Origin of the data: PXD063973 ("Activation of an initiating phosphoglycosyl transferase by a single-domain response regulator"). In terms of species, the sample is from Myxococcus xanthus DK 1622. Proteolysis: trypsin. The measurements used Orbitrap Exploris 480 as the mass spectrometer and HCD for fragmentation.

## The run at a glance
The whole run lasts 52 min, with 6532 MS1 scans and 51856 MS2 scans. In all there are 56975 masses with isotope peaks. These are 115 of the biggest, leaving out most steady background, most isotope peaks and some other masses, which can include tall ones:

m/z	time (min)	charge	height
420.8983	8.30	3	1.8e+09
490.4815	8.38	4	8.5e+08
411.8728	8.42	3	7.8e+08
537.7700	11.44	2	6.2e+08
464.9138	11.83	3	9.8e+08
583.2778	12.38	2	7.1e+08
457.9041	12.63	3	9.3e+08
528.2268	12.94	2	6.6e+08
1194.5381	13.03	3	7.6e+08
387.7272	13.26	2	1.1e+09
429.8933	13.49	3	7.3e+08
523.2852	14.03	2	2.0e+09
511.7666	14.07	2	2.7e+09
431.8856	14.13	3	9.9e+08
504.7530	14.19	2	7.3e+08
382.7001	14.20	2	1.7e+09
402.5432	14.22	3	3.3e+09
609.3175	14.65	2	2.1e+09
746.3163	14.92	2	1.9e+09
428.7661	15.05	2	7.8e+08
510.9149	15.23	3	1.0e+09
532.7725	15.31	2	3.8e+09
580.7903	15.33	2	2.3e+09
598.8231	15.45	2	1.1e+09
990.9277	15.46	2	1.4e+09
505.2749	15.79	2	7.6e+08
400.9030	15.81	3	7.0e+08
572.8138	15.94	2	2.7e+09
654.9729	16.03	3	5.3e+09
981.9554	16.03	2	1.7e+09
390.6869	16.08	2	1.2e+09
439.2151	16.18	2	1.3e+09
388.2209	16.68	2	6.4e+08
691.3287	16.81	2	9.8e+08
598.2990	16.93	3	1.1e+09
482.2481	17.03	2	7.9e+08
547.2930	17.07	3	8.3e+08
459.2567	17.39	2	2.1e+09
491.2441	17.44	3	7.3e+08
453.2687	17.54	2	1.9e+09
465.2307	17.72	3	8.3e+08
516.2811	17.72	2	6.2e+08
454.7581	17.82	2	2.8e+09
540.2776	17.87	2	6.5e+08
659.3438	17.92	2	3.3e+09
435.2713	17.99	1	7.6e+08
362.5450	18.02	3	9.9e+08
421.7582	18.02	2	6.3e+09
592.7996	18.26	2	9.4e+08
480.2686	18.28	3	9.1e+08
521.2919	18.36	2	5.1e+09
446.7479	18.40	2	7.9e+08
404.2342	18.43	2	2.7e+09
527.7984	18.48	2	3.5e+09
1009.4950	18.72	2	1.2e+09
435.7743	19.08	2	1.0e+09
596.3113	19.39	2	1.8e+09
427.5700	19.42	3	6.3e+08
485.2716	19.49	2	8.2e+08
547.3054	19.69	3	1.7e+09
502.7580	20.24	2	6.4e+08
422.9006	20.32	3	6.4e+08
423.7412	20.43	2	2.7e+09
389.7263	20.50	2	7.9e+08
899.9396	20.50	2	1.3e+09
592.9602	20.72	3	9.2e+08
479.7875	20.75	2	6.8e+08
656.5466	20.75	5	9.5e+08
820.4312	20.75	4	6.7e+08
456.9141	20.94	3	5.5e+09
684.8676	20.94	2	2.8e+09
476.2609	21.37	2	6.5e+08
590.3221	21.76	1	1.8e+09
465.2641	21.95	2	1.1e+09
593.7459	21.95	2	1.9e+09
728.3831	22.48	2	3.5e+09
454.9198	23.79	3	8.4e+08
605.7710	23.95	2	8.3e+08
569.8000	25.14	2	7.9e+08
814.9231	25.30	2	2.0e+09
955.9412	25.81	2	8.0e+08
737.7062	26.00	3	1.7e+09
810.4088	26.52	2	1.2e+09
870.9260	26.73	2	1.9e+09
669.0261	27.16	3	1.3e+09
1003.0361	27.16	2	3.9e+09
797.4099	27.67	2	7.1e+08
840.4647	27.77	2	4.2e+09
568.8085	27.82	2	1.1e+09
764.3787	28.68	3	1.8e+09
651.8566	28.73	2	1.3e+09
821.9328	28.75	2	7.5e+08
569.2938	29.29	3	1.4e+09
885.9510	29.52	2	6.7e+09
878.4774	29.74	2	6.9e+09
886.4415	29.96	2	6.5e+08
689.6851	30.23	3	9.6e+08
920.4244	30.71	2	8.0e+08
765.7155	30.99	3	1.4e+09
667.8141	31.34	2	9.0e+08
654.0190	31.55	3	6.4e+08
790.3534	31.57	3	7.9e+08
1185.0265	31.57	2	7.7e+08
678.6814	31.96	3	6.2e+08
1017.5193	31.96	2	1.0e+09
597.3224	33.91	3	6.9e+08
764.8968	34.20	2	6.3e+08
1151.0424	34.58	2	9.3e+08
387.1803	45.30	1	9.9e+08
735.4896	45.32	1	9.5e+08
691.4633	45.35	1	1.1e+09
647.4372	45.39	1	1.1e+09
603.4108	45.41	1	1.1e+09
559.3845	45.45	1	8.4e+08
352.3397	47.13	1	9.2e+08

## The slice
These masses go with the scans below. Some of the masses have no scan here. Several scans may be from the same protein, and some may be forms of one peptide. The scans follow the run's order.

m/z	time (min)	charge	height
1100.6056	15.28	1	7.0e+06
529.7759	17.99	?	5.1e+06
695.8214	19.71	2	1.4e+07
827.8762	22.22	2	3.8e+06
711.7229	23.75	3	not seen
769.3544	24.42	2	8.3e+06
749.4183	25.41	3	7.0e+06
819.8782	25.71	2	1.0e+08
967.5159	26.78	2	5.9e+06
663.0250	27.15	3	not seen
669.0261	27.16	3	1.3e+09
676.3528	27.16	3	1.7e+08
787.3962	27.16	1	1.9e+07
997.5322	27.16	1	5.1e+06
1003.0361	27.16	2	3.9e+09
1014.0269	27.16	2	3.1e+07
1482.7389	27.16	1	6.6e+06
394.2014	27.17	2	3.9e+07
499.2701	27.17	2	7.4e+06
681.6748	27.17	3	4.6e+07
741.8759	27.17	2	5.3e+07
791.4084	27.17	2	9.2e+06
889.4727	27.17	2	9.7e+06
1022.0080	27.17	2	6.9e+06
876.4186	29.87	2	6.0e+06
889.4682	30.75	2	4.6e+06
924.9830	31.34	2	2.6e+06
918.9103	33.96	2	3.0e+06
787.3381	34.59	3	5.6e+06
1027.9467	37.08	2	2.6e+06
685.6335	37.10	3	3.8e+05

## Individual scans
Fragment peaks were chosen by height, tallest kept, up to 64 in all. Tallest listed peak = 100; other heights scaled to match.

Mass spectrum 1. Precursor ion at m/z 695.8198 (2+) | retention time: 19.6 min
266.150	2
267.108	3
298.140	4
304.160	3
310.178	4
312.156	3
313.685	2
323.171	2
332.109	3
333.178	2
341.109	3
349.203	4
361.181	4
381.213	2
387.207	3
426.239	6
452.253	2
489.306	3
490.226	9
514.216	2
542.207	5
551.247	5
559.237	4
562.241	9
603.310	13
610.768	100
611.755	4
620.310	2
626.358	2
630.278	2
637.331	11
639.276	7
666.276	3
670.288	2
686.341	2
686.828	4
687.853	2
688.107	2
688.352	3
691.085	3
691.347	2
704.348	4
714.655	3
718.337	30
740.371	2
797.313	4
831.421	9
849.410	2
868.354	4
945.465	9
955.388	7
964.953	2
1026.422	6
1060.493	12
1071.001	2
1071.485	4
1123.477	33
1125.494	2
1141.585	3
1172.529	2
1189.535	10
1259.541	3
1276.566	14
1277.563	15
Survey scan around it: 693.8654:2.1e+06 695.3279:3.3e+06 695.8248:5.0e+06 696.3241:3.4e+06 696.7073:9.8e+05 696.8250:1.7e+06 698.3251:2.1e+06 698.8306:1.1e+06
Matches: {"IGPPASAMDSMGEK": "very high"}
Protein: Propionyl-CoA carboxylase, alpha subunit (pccA, Q1DDA2)
Peak assignments: 266.15: int(PPA), 323.17: int(GPPA), 333.18: y3, 551.25: y5, 562.24: y11 2+, 610.77: y12 2+, 630.28: y13-H2O 2+, 639.28: y13 2+, 666.28: y6, 797.31: y7, 868.35: y8, 955.39: y9, 1026.42: y10, 1123.48: y11, 1259.54: y13-H2O, 1277.56: y13

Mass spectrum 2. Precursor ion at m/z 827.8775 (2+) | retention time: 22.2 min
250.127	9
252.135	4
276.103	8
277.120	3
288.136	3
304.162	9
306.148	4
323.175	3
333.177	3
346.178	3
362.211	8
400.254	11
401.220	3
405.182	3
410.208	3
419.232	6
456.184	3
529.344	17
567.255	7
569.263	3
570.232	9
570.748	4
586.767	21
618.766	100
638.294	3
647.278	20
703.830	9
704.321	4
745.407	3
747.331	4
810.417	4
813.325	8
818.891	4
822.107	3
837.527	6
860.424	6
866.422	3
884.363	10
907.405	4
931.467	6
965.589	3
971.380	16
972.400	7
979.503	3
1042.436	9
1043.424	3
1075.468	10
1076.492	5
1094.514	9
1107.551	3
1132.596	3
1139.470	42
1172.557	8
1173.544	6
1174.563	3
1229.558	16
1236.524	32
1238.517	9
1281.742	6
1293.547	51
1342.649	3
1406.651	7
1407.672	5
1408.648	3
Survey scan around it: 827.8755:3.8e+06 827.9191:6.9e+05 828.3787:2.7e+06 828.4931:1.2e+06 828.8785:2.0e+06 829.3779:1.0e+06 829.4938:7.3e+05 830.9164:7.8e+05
Matches: {"TFIGPPASAMDSM(ox)GEK": "moderate", "TFIGPPASAM(ox)DSMGEK": "very low"}
These differ only in where the modification sits.
Protein: Propionyl-CoA carboxylase, alpha subunit (pccA, Q1DDA2)
Peak assignments, assuming the first: 252.14: int(GPP), 323.18: int(GPPA), 333.18: y3, 362.21: b3, 401.22: b4-H2O, 419.23: b4, 567.26: y5, 570.23: y11 2+, 586.77: y12-CH4SO 2+, 618.77: y12 2+, 647.28: y13 2+, 703.83: y14 2+, 813.33: y7, 884.36: y8, 971.38: y9, 1042.44: y10, 1139.47: y11, 1229.56: y13-CH4SO, 1236.52: y12, 1293.55: y13, 1406.65: y14

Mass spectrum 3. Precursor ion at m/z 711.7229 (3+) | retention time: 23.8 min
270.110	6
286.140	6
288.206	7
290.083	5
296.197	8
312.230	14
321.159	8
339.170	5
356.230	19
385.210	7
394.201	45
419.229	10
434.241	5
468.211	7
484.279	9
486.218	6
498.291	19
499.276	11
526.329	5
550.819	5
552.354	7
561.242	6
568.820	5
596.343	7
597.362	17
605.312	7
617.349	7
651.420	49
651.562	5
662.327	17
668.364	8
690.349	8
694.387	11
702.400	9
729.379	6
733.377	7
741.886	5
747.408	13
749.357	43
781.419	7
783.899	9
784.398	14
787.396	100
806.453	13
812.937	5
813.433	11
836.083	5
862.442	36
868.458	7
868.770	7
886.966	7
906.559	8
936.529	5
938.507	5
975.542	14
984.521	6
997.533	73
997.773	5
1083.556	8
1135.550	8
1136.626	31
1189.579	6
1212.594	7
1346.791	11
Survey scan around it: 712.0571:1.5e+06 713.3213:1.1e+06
Matches: {"KAGVPVVPGTTEPIPSVEEAR": "high"}
Protein: Propionyl-CoA carboxylase, alpha subunit (pccA, Q1DDA2)
Peak assignments: 296.20: int(VPV), 356.23: b4, 394.20: y7 2+, 486.22: int(PGTTE), 499.28: y9 2+, 552.35: b6, 568.82: b12 2+, 605.31: y11-H2O 2+, 617.35: b13 2+, 651.42: b7, 690.35: y6, 733.38: y14-NH3 2+, 741.89: y14 2+, 787.40: y7, 806.45: b17-H2O 2+, 906.56: b10, 997.53: y9, 1136.63: b12, 1346.79: b14

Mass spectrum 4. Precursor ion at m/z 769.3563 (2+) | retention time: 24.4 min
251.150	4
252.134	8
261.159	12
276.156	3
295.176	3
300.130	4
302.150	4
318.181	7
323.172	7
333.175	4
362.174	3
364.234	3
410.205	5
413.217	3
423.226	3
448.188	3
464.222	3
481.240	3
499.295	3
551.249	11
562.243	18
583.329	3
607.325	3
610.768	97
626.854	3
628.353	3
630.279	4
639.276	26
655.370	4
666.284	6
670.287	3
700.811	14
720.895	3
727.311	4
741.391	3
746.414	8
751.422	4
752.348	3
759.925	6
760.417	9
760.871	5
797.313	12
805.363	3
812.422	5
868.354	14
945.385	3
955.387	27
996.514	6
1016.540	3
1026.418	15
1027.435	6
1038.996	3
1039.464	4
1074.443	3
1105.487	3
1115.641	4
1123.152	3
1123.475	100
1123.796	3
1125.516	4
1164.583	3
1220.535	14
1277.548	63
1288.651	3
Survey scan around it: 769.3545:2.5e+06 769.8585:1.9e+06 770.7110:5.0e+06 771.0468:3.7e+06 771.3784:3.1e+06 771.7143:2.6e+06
Against scan 1, this peptide measures about 147.07 Da heavier. Recurring here: that scan's y8, y9, y10, y11, y11 2+, y12 2+, y13 and y13 2+.
Matches: {"FIGPPASAMDSMGEK": "very high"}
Protein: Propionyl-CoA carboxylase, alpha subunit (pccA, Q1DDA2)
Peak assignments: 252.13: int(GPP), 261.16: b2, 276.16: y2, 318.18: b3, 323.17: int(GPPA), 333.18: y3, 464.22: y4, 551.25: y5, 562.24: y11 2+, 583.33: b6, 610.77: y12 2+, 630.28: y13-H2O 2+, 639.28: y13 2+, 666.28: y6, 741.39: b8, 797.31: y7, 868.35: y8, 955.39: y9, 1026.42: y10, 1123.48: y11, 1220.54: y12, 1277.55: y13

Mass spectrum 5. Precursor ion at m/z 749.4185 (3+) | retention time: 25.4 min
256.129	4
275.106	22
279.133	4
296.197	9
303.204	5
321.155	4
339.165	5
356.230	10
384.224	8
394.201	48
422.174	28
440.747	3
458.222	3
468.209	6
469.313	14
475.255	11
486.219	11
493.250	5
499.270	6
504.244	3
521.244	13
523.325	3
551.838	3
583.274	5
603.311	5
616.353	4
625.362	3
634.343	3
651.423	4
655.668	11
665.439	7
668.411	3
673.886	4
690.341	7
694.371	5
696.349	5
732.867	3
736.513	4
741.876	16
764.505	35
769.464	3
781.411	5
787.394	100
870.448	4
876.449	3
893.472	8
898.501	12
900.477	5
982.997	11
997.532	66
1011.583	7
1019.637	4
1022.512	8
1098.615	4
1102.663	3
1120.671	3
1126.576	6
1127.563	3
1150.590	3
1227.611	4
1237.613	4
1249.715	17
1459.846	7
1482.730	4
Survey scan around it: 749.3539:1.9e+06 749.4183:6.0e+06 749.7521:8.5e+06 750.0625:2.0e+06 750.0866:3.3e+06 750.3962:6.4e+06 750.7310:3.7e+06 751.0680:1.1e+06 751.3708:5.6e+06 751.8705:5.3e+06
Relative to scan 3, the neutral mass is about 113.09 Da heavier. Recurring here: that scan's y6, y7, y7 2+, y9, y9 2+ and y14 2+. Moved by the same mass, divided by the ion's charge: that scan's b4 to 469.31 (b5 here), b6 to 665.44 (b7 here), b7 to 764.51 (b8 here), b12 to 1249.72 (b13 here), b12 2+ to 625.36 (b13 2+ here).
Matches: {"IKAGVPVVPGTTEPIPSVEEAR": "very high"}
Protein: Propionyl-CoA carboxylase, alpha subunit (pccA, Q1DDA2)
Peak assignments: 256.13: int(PGT), 296.20: b3-NH3, 356.23: int(KAGV), 394.20: y7 2+, 469.31: b5, 486.22: int(PGTTE), 499.27: y9 2+, 504.24: y4, 551.84: b12-H2O 2+, 583.27: int(PGTTEP), 603.31: y5, 616.35: b13-H2O 2+, 625.36: b13 2+, 665.44: b7, 673.89: b14 2+, 690.34: y6, 732.87: y14-H2O 2+, 736.51: a8, 741.88: y14 2+, 764.51: b8, 787.39: y7, 900.48: y8, 997.53: y9, 1102.66: b12-H2O, 1120.67: b12, 1126.58: y10, 1227.61: y11, 1249.72: b13, 1459.85: b15, 1482.73: y14

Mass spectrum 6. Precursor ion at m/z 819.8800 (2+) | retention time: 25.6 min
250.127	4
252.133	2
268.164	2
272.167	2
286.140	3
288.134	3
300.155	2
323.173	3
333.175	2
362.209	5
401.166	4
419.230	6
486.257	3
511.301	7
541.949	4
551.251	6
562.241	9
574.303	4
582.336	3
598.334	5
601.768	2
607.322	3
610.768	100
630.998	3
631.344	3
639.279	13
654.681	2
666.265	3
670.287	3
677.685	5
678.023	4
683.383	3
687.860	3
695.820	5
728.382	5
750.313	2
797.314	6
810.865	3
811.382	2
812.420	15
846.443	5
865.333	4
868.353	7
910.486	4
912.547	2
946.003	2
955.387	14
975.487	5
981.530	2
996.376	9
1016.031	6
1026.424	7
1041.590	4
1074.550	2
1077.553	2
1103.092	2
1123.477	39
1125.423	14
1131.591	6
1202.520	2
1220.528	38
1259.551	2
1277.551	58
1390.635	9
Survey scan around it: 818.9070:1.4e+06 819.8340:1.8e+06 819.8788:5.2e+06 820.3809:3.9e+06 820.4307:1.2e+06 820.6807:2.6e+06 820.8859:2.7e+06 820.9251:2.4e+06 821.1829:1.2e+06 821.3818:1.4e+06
Relative to scan 4, this peptide measures about 101.05 Da heavier. The peaks in common include scan 4's y9, y10, y11, y11 2+, y12, y12 2+, y13 and y13 2+. Moved by the same mass: that scan's b2 to 362.21 (b3 here), b3 to 419.23 (b4 here).
Matches: {"TFIGPPASAMDSMGEK": "very high"}
Protein: Propionyl-CoA carboxylase, alpha subunit (pccA, Q1DDA2)
Peak assignments: 252.13: int(GPP), 268.16: int(IGP), 323.17: int(GPPA), 333.18: y3, 362.21: b3, 419.23: b4, 551.25: y5, 562.24: y11 2+, 601.77: y12-H2O 2+, 610.77: y12 2+, 639.28: y13 2+, 695.82: y14 2+, 797.31: y7, 868.35: y8, 955.39: y9, 1026.42: y10, 1123.48: y11, 1202.52: y12-H2O, 1220.53: y12, 1259.55: y13-H2O, 1277.55: y13, 1390.64: y14

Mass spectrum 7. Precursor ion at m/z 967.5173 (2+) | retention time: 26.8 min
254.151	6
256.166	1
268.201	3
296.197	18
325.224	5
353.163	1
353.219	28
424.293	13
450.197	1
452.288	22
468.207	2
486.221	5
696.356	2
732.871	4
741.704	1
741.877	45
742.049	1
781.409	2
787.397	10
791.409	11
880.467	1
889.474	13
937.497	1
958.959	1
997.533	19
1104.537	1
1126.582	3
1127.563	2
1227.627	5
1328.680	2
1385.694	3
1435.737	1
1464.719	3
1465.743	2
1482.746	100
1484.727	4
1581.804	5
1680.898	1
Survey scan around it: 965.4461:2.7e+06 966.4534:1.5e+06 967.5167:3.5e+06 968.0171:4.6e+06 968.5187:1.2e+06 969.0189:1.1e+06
Compared with scan 3, the neutral mass is about 199.13 Da lighter. Recurring here: scan 3's y7, y9 and y14 2+. Moved by the same mass: scan 3's b6 to 353.22 (b4 here), b7 to 452.29 (b5 here), b12 to 937.50 (b10 here).
Matches: {"GVPVVPGTTEPIPSVEEAR": "very high"}
Protein: Propionyl-CoA carboxylase, alpha subunit (pccA, Q1DDA2)
Peak assignments: 254.15: b3, 296.20: int(VPV), 325.22: a4, 353.22: b4, 424.29: a5, 452.29: b5, 486.22: int(PGTTE), 732.87: y14-H2O 2+, 741.88: y14 2+, 787.40: y7, 791.41: y15 2+, 880.47: y17-H2O 2+, 889.47: y17 2+, 937.50: b10, 997.53: y9, 1126.58: y10, 1227.63: y11, 1328.68: y12, 1385.69: y13, 1482.75: y14, 1581.80: y15, 1680.90: y16

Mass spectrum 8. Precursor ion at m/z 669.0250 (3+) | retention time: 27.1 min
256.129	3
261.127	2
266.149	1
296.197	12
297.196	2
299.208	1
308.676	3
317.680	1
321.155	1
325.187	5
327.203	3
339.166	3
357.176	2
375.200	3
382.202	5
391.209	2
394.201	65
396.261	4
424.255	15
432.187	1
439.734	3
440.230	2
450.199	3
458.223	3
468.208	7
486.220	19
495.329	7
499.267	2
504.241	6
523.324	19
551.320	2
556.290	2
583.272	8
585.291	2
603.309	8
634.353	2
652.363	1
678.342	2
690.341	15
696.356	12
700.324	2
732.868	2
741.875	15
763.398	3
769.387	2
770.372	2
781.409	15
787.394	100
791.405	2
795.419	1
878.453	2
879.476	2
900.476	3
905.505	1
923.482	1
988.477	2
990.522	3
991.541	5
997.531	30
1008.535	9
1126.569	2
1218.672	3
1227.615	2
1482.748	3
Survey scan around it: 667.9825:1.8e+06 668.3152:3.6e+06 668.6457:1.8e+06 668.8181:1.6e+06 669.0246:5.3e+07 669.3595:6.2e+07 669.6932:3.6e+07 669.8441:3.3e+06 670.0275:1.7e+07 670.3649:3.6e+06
Against scan 7, the neutral mass is about 71.03 Da heavier. Recurring here: scan 7's y7, y9, y10, y11, y14, y14 2+ and y15 2+. Moved by the same mass: that scan's b3 to 325.19 (b4 here), b4 to 424.26 (b5 here), b5 to 523.32 (b6 here), b10 to 1008.54 (b11 here).
Matches: {"AGVPVVPGTTEPIPSVEEAR": "very high"}
Protein: Propionyl-CoA carboxylase, alpha subunit (pccA, Q1DDA2)
Peak assignments: 256.13: int(PGT), 296.20: int(VPV), 325.19: b4, 357.18: int(PGTT), 375.20: y3, 394.20: y7 2+, 396.26: a5, 424.26: b5, 486.22: int(PGTTE), 495.33: a6, 499.27: y9 2+, 504.24: y4, 523.32: b6, 551.32: int(PVVPGT), 583.27: int(PGTTEP), 603.31: y5, 690.34: y6, 732.87: y14-H2O 2+, 741.88: y14 2+, 769.39: y7-H2O, 770.37: y7-NH3, 787.39: y7, 791.41: y15 2+, 900.48: y8, 990.52: b11-H2O, 997.53: y9, 1008.54: b11, 1126.57: y10, 1218.67: b13, 1227.62: y11, 1482.75: y14

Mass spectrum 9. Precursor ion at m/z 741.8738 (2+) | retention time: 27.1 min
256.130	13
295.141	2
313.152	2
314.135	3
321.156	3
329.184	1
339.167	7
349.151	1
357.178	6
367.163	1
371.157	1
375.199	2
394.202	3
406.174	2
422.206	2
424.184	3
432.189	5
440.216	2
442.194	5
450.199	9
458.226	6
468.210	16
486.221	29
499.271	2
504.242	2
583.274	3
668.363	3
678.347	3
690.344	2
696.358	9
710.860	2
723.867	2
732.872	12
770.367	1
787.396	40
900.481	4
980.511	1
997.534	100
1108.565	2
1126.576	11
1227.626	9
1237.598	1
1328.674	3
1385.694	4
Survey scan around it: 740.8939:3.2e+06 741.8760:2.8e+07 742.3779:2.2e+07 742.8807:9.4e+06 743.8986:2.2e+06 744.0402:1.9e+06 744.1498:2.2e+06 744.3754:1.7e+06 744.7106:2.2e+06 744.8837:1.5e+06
Relative to scan 7, this peptide measures about 451.29 Da lighter. Recurring here: scan 7's y7, y9, y10, y11, y12 and y13. Moved by the same mass: that scan's b10 to 486.22 (b5 here).
Matches: {"PGTTEPIPSVEEAR": "very high"}
Protein: Propionyl-CoA carboxylase, alpha subunit (pccA, Q1DDA2)
Peak assignments: 256.13: b3, 329.18: a4, 339.17: b4-H2O, 357.18: b4, 375.20: y3, 394.20: y7 2+, 458.23: a5, 468.21: b5-H2O, 486.22: b5, 499.27: y9 2+, 504.24: y4, 583.27: b6, 668.36: a7, 678.35: b7-H2O, 690.34: y6, 696.36: b7, 732.87: parent-H2O 2+, 770.37: y7-NH3, 787.40: y7, 900.48: y8, 980.51: y9-NH3, 997.53: y9, 1108.57: b11, 1126.58: y10, 1227.63: y11, 1237.60: b12, 1328.67: y12, 1385.69: y13

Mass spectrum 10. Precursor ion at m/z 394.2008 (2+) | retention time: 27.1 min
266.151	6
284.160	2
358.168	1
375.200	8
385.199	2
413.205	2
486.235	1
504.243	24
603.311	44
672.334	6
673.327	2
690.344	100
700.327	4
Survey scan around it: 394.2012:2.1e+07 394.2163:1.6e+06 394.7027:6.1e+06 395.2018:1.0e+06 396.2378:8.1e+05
Against scan 9, this peptide measures about 695.35 Da lighter. The two peak together, so the shorter may have broken off the longer in the ion source. The peaks in common include that scan's y3, y4 and y6.
Matches: {"PSVEEAR": "very high"}
Protein: Propionyl-CoA carboxylase, alpha subunit (pccA, Q1DDA2)
Peak assignments: 266.15: b3-H2O, 284.16: b3, 375.20: y3, 385.20: parent-H2O 2+, 413.21: b4, 486.24: y4-H2O, 504.24: y4, 603.31: y5, 672.33: y6-H2O, 690.34: y6

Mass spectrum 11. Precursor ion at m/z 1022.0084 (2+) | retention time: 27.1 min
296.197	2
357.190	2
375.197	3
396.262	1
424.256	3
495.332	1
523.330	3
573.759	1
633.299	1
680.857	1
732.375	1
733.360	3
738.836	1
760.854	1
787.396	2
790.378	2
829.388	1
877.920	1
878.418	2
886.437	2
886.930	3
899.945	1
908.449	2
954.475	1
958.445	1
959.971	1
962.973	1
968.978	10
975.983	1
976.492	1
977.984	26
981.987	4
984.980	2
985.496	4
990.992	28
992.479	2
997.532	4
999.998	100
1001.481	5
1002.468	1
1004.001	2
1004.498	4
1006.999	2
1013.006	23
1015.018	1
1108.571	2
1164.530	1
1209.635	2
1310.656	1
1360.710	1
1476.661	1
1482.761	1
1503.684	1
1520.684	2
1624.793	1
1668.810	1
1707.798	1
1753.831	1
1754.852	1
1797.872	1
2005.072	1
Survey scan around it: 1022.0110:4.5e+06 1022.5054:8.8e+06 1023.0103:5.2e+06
Matches: {"AGVPVVPGTTEPIPSVEEAR, carrying a calcium ion in place of two protons (+37.947 Da) at an undetermined site": "low"}
Protein: Propionyl-CoA carboxylase, alpha subunit (pccA, Q1DDA2), if the peptide is right
Peak assignments: 296.20: int(VPV), 357.19: y3-H2O, 375.20: y3, 396.26: a5, 424.26: b5, 495.33: a6, 523.33: b6, 573.76: y10-H2O 2+, 633.30: y11 2+, 760.85: y14 2+, 787.40: y7, 899.95: y17-NH3 2+, 908.45: y17 2+, 977.98: y19-NH3 2+, 997.53: y9, 1013.01: parent-H2O 2+, 1164.53: y10, 1503.68: y14-NH3, 1520.68: y14, 1668.81: b17, 1797.87: b18

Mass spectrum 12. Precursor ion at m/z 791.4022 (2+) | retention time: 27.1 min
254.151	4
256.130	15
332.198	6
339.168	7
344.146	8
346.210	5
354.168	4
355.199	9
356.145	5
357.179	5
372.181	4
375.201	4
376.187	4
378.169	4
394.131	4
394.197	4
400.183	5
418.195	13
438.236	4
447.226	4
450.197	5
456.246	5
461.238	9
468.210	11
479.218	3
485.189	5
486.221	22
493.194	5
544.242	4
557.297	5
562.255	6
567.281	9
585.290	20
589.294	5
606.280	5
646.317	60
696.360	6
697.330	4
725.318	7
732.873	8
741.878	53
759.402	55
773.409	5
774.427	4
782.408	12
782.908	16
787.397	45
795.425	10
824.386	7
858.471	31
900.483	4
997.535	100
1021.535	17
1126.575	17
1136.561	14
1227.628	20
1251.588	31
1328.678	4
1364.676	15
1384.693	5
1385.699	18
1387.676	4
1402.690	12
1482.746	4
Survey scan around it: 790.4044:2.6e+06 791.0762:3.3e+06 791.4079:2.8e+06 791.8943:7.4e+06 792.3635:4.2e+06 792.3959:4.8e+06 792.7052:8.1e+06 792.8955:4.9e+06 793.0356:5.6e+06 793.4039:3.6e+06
Relative to scan 9, this peptide measures about 99.06 Da heavier. The two peak together, so the shorter may have broken off the longer in the ion source. The peaks in common include that scan's y3, y7, y8, y9, y10, y11, y12 and y13. Shifted by that mass: that scan's b4 to 456.25 (b5 here), b5 to 585.29 (b6 here), b7 to 795.43 (b8 here).
Matches: {"VPGTTEPIPSVEEAR": "high"}
Protein: Propionyl-CoA carboxylase, alpha subunit (pccA, Q1DDA2)
Peak assignments: 254.15: b3, 256.13: int(PGT), 355.20: b4, 357.18: int(PGTT), 375.20: y3, 438.24: b5-H2O, 456.25: b5, 486.22: int(PGTTE), 557.30: a6, 567.28: b6-H2O, 585.29: b6, 732.87: y14-H2O 2+, 741.88: y14 2+, 782.41: parent-H2O 2+, 782.91: parent-H2O 2+ isotope, 787.40: y7, 795.43: b8, 900.48: y8, 997.54: y9, 1126.58: y10, 1227.63: y11, 1328.68: y12, 1385.70: y13, 1482.75: y14

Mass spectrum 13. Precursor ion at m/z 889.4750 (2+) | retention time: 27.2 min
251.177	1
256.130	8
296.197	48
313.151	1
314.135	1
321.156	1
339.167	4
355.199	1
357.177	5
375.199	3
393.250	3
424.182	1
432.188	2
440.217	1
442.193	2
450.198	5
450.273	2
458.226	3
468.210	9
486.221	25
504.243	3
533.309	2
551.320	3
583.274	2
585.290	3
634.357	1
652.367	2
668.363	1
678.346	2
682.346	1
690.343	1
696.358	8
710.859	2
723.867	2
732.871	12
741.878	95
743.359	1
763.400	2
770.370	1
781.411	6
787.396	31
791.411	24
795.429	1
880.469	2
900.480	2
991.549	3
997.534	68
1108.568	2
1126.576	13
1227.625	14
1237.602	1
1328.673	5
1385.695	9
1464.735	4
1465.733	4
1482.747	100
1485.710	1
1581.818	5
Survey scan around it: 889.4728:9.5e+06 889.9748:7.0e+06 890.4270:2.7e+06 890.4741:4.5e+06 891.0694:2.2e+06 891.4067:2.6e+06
Relative to scan 7, this peptide measures about 156.08 Da lighter. Shared peaks include that scan's y10, y11, y12, y13, y14, y14 2+, y15 and y15 2+. Shifted by that mass: scan 7's b5 to 296.20 (b3 here), b10 to 781.41 (b8 here).
Matches: {"PVVPGTTEPIPSVEEAR": "high"}
Protein: Propionyl-CoA carboxylase, alpha subunit (pccA, Q1DDA2)
Peak assignments: 256.13: int(PGT), 296.20: b3, 355.20: int(VPGT), 357.18: int(PGTT), 375.20: y3, 393.25: b4, 450.27: b5, 486.22: int(PGTTE), 504.24: y4, 533.31: b6-H2O, 551.32: b6, 583.27: int(PGTTEP), 634.36: b7-H2O, 652.37: b7, 690.34: y6, 732.87: y14-H2O 2+, 741.88: y14 2+, 763.40: b8-H2O, 770.37: y7-NH3, 781.41: b8, 787.40: y7, 791.41: y15 2+, 880.47: parent-H2O 2+, 900.48: y8, 991.55: b10, 997.53: y9, 1108.57: y10-H2O, 1126.58: y10, 1227.63: y11, 1328.67: y12, 1385.70: y13, 1464.74: y14-H2O, 1465.73: y14-NH3, 1482.75: y14, 1581.82: y15

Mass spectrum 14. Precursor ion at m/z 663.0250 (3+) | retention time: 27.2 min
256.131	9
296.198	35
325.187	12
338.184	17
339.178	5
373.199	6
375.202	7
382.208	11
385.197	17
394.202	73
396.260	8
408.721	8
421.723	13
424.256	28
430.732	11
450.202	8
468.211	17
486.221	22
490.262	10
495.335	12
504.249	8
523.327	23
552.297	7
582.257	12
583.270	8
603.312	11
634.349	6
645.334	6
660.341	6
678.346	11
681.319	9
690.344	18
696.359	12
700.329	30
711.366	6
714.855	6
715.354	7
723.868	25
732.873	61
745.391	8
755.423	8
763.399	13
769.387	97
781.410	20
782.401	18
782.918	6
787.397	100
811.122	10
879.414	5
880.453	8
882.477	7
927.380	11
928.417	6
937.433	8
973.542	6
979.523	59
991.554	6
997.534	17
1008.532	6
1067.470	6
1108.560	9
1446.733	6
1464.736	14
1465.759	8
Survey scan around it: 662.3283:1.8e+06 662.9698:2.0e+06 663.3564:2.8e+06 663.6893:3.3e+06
Matches: not identified

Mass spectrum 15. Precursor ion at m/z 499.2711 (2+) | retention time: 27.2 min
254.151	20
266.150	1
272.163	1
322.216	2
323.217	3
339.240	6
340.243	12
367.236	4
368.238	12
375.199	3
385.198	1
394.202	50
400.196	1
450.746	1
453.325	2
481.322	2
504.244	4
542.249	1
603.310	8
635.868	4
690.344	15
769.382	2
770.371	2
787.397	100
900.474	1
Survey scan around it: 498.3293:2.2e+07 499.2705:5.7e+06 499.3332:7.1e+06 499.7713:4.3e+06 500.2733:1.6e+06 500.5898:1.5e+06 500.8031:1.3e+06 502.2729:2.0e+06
Compared with scan 10, the neutral mass is about 210.14 Da heavier. The two peak together, so the shorter may have broken off the longer in the ion source. The peaks in common include that scan's y3, y4, y5 and y6.
Matches: {"PIPSVEEAR": "very high"}
Protein: Propionyl-CoA carboxylase, alpha subunit (pccA, Q1DDA2)
Peak assignments: 375.20: y3, 385.20: y7-H2O 2+, 394.20: y7 2+, 450.75: y8 2+, 504.24: y4, 542.25: int(PSVEE), 603.31: y5, 690.34: y6, 769.38: y7-H2O, 770.37: y7-NH3, 787.40: y7, 900.47: y8

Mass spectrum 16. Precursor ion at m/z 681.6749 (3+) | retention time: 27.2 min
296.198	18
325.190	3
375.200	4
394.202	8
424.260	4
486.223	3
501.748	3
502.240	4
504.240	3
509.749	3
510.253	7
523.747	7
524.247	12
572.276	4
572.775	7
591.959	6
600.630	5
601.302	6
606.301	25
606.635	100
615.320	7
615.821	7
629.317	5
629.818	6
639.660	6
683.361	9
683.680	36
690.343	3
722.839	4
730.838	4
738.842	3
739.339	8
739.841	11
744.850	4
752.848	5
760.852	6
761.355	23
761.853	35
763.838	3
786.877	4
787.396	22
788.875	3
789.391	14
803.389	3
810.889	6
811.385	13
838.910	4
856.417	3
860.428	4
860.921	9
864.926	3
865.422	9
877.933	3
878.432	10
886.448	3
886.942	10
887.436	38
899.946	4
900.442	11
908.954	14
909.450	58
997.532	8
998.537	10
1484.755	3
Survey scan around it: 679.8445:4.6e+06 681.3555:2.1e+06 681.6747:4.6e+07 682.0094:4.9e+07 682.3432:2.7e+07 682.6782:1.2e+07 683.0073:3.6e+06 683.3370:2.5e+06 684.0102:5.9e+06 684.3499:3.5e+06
Matches: {"AGVPVVPGTTEPIPSVEEAR with a calcium ion in place of two protons (+37.947 Da) (unlocalised)": "low"}
Protein: Propionyl-CoA carboxylase, alpha subunit (pccA, Q1DDA2), if the peptide is right
Peak assignments: 325.19: b4, 375.20: y3, 394.20: y7 2+, 424.26: b5, 504.24: y4, 690.34: y6, 760.85: y14 2+, 787.40: y7, 997.53: y9, 998.54: y9 isotope

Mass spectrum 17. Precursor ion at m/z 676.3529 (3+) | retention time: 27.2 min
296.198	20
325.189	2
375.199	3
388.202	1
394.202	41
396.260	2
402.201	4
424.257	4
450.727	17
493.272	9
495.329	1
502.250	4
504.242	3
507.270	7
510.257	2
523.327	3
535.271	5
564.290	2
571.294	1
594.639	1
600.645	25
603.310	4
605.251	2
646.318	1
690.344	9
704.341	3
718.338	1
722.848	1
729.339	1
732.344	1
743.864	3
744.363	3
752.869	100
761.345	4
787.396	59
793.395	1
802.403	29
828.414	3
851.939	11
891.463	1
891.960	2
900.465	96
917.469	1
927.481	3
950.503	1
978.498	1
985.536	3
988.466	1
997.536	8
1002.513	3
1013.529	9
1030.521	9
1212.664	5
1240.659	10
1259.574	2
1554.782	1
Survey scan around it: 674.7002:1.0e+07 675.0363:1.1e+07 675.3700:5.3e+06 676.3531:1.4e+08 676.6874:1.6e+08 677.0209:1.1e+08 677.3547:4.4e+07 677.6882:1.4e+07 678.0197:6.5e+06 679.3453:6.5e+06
Compared with scan 8, this peptide measures about 21.98 Da heavier. Shared peaks include scan 8's b6, y3, y4, y5, y6, y7, y7 2+ and y9. Shifted by that mass, divided by the ion's charge: scan 8's b11 to 1030.52, b13 to 1240.66, y14 2+ to 752.87, y15 2+ to 802.40.
Matches: {"AGVPVVPGTTEPIPSVEEAR and a sodium ion in place of a proton (+21.982 Da), position not fixed by the fragments": "high"}
Protein: Propionyl-CoA carboxylase, alpha subunit (pccA, Q1DDA2)
Peak assignments: 296.20: int(VPV), 325.19: b4, 375.20: y3, 394.20: y7 2+, 396.26: a5, 424.26: b5, 495.33: a6, 504.24: y4, 523.33: b6, 600.65: y17 3+, 603.31: y5, 690.34: y6, 704.34: y13 2+, 743.86: y14-H2O 2+, 744.36: y14-H2O 2+ isotope, 752.87: y14 2+, 787.40: y7, 793.40: y15-H2O 2+, 802.40: y15 2+, 851.94: y16 2+, 891.46: y17-H2O 2+, 891.96: y17-H2O 2+ isotope, 997.54: y9, 1030.52: b11, 1212.66: a13, 1240.66: b13

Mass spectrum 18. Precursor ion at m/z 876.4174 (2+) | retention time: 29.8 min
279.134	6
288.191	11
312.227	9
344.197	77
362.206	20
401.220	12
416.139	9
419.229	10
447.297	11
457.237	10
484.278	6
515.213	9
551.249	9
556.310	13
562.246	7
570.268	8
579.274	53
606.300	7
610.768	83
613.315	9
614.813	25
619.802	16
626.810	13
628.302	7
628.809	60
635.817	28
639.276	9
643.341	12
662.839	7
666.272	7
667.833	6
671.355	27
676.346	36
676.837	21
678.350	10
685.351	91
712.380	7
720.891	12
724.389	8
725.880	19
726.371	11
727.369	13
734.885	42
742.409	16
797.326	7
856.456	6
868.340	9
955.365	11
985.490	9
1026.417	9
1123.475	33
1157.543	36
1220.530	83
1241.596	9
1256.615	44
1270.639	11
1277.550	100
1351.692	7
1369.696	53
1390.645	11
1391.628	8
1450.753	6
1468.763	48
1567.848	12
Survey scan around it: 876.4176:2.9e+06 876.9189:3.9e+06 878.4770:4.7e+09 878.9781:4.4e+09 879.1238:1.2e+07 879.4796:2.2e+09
Compared with scan 6, this peptide measures about 113.07 Da heavier. The peaks in common include scan 6's y10, y11, y11 2+, y12, y12 2+, y13, y13 2+ and y14.
Matches: {"LTFIGPPASAMDSMGEK": "very high"}
Protein: Propionyl-CoA carboxylase, alpha subunit (pccA, Q1DDA2)
Peak assignments: 344.20: b3-H2O, 362.21: b3, 419.23: int(TFIG), 551.25: y5, 562.25: y11 2+, 610.77: y12 2+, 639.28: y13 2+, 666.27: y6, 797.33: y7, 868.34: y8, 1026.42: y10, 1123.48: y11, 1220.53: y12, 1270.64: b13-H2O, 1277.55: y13, 1390.65: y14

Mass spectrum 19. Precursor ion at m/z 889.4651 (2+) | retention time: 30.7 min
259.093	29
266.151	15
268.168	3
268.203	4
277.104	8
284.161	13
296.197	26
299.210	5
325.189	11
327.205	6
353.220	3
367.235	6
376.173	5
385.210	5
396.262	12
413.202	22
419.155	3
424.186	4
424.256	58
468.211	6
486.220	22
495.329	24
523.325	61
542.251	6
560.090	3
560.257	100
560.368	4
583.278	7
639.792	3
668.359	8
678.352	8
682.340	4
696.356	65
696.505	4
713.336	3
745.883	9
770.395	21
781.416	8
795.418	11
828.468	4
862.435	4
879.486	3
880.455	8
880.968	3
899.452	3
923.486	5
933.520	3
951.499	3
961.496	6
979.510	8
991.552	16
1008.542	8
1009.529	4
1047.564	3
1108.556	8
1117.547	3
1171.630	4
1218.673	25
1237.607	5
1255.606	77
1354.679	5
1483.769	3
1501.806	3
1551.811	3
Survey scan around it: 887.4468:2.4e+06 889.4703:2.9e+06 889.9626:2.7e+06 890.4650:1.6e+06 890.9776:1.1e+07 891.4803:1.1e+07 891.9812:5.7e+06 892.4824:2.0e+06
Compared with scan 8, the neutral mass is about 227.14 Da lighter. Recurring here: scan 8's b4, b5, b6, b11 and b13. Moved by the same mass: scan 8's y4 to 277.10 (y2 here), y5 to 376.17 (y3 here), y7 to 560.26 (y5 here), y9 to 770.40 (y7 here), y14 to 1255.61 (y12 here).
Matches: {"AGVPVVPGTTEPIPSVEE": "high"}
Protein: Propionyl-CoA carboxylase, alpha subunit (pccA, Q1DDA2)
Peak assignments: 259.09: y2-H2O, 266.15: int(PSV-H2O), 277.10: y2, 284.16: int(PSV), 296.20: int(VPV), 325.19: b4, 353.22: int(GVPV), 376.17: y3, 396.26: a5, 413.20: int(PSVE), 424.26: b5, 486.22: int(PGTTE), 495.33: a6, 523.33: b6, 542.25: y5-H2O, 560.26: y5, 770.40: y7, 879.49: b10, 880.46: parent-H2O 2+, 1008.54: b11, 1218.67: b13, 1237.61: y12-H2O, 1255.61: y12, 1354.68: y13

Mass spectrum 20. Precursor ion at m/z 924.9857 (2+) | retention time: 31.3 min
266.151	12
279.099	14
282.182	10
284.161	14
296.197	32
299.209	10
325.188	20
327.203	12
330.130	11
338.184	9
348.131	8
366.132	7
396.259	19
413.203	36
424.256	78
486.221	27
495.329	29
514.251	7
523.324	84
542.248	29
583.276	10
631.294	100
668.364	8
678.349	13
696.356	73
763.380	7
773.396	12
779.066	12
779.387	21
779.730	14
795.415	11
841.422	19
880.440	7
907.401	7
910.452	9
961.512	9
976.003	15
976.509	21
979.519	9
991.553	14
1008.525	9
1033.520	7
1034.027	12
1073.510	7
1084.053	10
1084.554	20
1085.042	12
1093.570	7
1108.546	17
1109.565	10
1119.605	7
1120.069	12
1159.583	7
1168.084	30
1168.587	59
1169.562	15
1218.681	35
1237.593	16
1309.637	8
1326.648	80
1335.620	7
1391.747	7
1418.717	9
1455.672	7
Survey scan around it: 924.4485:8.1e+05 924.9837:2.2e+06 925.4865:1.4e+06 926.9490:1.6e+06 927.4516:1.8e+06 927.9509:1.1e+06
Against scan 19, this peptide measures about 71.04 Da heavier. The peaks in common include that scan's b4, b5, b6, b11 and b13. Moved by the same mass: scan 19's y5 to 631.29 (y6 here), y7 to 841.42 (y8 here), y12 to 1326.65 (y13 here).
Matches: {"AGVPVVPGTTEPIPSVEEA": "moderate"}
Protein: Propionyl-CoA carboxylase, alpha subunit (pccA, Q1DDA2), if the peptide is right
Peak assignments: 266.15: int(PSV-H2O), 284.16: int(PSV), 296.20: int(VPV), 325.19: b4, 330.13: y3-H2O, 396.26: a5, 413.20: int(PSVE), 424.26: b5, 486.22: int(PGTTE), 495.33: a6, 523.32: b6, 542.25: int(PSVEE), 583.28: int(PGTTEP), 631.29: y6, 841.42: y8, 1008.53: b11, 1218.68: b13, 1326.65: y13

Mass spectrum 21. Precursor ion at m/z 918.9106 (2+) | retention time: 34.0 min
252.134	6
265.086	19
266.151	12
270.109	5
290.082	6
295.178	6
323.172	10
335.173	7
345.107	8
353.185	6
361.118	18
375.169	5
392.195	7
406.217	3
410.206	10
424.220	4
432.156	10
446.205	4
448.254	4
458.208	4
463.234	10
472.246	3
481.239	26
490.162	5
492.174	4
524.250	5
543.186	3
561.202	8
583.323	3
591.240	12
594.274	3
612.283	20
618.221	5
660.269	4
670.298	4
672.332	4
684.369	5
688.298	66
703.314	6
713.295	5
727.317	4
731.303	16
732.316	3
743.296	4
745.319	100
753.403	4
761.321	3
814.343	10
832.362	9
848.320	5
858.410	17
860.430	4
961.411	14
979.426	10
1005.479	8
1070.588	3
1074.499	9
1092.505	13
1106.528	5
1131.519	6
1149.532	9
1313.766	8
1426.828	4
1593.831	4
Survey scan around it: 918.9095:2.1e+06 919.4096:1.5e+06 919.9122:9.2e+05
Matches: {"AC(cam)EAEGLTFIGPPASAMD": "very high"}
Protein: Propionyl-CoA carboxylase, alpha subunit (pccA, Q1DDA2)
Peak assignments: 252.13: int(GPP), 265.09: y2, 266.15: int(PPA), 290.08: int(C(cam)E), 323.17: int(GPPA), 353.19: int(PPAS), 361.12: b3, 424.22: int(PPASA), 432.16: b4, 458.21: int(PASAM), 490.16: int(C(cam)EAE), 543.19: b5-H2O, 561.20: b5, 591.24: y6, 618.22: b6, 670.30: y7-H2O, 688.30: y7, 703.31: a7, 713.30: b7-H2O, 727.32: y8-H2O, 731.30: b7, 745.32: y8, 814.34: b8-H2O, 832.36: b8, 858.41: y9, 961.41: b9-H2O, 979.43: b9, 1005.48: y10, 1074.50: b10-H2O, 1092.51: b10, 1106.53: y11, 1131.52: b11-H2O, 1149.53: b11

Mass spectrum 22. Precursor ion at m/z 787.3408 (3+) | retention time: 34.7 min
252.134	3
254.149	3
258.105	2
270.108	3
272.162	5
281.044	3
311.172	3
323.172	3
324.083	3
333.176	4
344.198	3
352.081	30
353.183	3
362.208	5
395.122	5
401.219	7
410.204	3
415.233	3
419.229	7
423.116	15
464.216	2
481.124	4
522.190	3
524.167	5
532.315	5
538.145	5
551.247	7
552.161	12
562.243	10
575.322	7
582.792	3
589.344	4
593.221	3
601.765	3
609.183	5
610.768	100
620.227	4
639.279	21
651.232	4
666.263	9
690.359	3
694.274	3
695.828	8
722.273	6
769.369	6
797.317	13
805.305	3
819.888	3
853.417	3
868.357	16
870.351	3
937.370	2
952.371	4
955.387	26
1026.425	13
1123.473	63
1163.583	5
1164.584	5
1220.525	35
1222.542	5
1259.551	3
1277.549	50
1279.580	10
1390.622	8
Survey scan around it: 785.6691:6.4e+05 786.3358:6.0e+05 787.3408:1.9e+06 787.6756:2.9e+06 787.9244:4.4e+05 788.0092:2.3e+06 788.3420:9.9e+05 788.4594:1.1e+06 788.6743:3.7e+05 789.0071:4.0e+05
Relative to scan 18, the neutral mass is about 608.18 Da heavier. Recurring here: scan 18's y10, y11, y11 2+, y12, y12 2+, y13, y13 2+ and y14.
Matches: {"AC(triox)EAEGLTFIGPPASAMDSMGEK": "high"}
Protein: Propionyl-CoA carboxylase, alpha subunit (pccA, Q1DDA2)
Peak assignments: 252.13: int(GPP), 254.15: int(GLT-H2O), 272.16: int(GLT), 281.04: int(C(triox)E), 323.17: int(GPPA), 324.08: a3, 333.18: y3, 344.20: int(LTF-H2O), 352.08: b3, 353.18: int(PPAS), 362.21: int(LTF), 395.12: a4, 415.23: int(FIGP), 419.23: int(GLTF), 423.12: b4, 464.22: y4, 481.12: int(C(triox)EAE), 524.17: a5, 551.25: y5, 552.16: b5, 562.24: y11 2+, 601.77: y12-H2O 2+, 609.18: b6, 610.77: y12 2+, 639.28: y13 2+, 694.27: a7, 695.83: y14 2+, 722.27: b7, 797.32: y7, 805.31: b8-H2O, 819.89: y16 2+, 868.36: y8, 937.37: y9-H2O, 952.37: b9-H2O, 955.39: y9, 1026.43: y10, 1123.47: y11, 1220.53: y12, 1259.55: y13-H2O, 1277.55: y13, 1390.62: y14

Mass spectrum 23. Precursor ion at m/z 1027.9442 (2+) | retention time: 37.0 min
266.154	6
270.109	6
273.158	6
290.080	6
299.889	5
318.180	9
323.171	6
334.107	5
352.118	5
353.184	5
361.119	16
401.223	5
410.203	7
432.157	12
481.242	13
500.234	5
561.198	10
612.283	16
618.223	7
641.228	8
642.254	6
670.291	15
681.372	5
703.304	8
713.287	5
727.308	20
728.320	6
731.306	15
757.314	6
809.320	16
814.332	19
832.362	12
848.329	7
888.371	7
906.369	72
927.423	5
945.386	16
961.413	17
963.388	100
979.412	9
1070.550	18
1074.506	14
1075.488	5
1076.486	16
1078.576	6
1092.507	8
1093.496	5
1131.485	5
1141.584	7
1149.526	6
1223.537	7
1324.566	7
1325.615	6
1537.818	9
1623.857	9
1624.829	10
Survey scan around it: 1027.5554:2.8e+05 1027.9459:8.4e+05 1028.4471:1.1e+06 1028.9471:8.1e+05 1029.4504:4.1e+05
Relative to scan 21, this peptide measures about 218.07 Da heavier. The peaks in common include that scan's b4, b5, b6, b7, b8, b9, b10 and b11. Moved by the same mass: scan 21's y6 to 809.32 (y8 here), y7 to 906.37 (y9 here), y8 to 963.39 (y10 here), y9 to 1076.49 (y11 here), y10 to 1223.54 (y12 here).
Matches: {"AC(cam)EAEGLTFIGPPASAMDSM": "very high"}
Protein: Propionyl-CoA carboxylase, alpha subunit (pccA, Q1DDA2)
Peak assignments: 290.08: int(C(cam)E), 318.18: int(FIG), 323.17: int(GPPA), 334.11: y3-H2O, 352.12: y3, 353.18: int(PPAS), 361.12: b3, 432.16: b4, 561.20: b5, 618.22: b6, 641.23: y6, 713.29: b7-H2O, 731.31: b7, 809.32: y8, 814.33: b8-H2O, 832.36: b8, 888.37: y9-H2O, 906.37: y9, 945.39: y10-H2O, 961.41: b9-H2O, 963.39: y10, 979.41: b9, 1074.51: b10-H2O, 1076.49: y11, 1092.51: b10, 1149.53: b11, 1223.54: y12, 1325.62: b13-H2O

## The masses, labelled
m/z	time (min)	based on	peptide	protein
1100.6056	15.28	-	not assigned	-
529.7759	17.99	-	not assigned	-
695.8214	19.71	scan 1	IGPPASAMDSMGEK	pccA
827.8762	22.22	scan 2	TFIGPPASAMDSM(ox)GEK (site uncertain)	pccA
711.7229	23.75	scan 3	KAGVPVVPGTTEPIPSVEEAR	pccA
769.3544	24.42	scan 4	FIGPPASAMDSMGEK	pccA
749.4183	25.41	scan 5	IKAGVPVVPGTTEPIPSVEEAR	pccA
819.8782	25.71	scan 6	TFIGPPASAMDSMGEK	pccA
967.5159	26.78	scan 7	GVPVVPGTTEPIPSVEEAR	pccA
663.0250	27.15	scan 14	not assigned	-
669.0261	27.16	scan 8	AGVPVVPGTTEPIPSVEEAR	pccA
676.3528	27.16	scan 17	AGVPVVPGTTEPIPSVEEAR and a sodium ion in place of a proton (+21.982 Da), position not fixed by the fragments	pccA
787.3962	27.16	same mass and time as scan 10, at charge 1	PSVEEAR	pccA
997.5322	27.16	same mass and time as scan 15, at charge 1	PIPSVEEAR	pccA
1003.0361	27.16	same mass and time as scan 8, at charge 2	AGVPVVPGTTEPIPSVEEAR	pccA
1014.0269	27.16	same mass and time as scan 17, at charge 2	AGVPVVPGTTEPIPSVEEAR + a sodium ion in place of a proton (+21.982 Da) (site open)	pccA
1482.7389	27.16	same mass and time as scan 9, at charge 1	PGTTEPIPSVEEAR	pccA
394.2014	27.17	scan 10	PSVEEAR	pccA
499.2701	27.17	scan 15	PIPSVEEAR	pccA
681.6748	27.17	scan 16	AGVPVVPGTTEPIPSVEEAR and a calcium ion in place of two protons (+37.947 Da), position not fixed by the fragments (only a guess)	pccA, if the peptide is right
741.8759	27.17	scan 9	PGTTEPIPSVEEAR	pccA
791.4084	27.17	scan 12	VPGTTEPIPSVEEAR	pccA
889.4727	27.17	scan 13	PVVPGTTEPIPSVEEAR	pccA
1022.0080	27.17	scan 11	AGVPVVPGTTEPIPSVEEAR plus a calcium ion in place of two protons (+37.947 Da), site not determined (only a guess)	pccA, if the peptide is right
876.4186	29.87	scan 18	LTFIGPPASAMDSMGEK	pccA
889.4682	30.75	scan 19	AGVPVVPGTTEPIPSVEE	pccA
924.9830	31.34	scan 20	AGVPVVPGTTEPIPSVEEA (uncertain)	pccA, if the peptide is right
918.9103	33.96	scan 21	AC(cam)EAEGLTFIGPPASAMD	pccA
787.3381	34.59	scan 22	AC(triox)EAEGLTFIGPPASAMDSMGEK	pccA
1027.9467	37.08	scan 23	AC(cam)EAEGLTFIGPPASAMDSM	pccA
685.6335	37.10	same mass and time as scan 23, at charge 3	AC(cam)EAEGLTFIGPPASAMDSM	pccA

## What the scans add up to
- Scans 1, 2, 3, 4, 5, 6, 7, 8, 9, 10, 12, 13, 15, 17, 18, 19, 21, 22 and 23: 17 peptides of Propionyl-CoA carboxylase, alpha subunit (pccA, Q1DDA2). These scans cover residues 96-118 and 126-147 of its 505 residues. Scans 11, 16 and 20 may belong here too.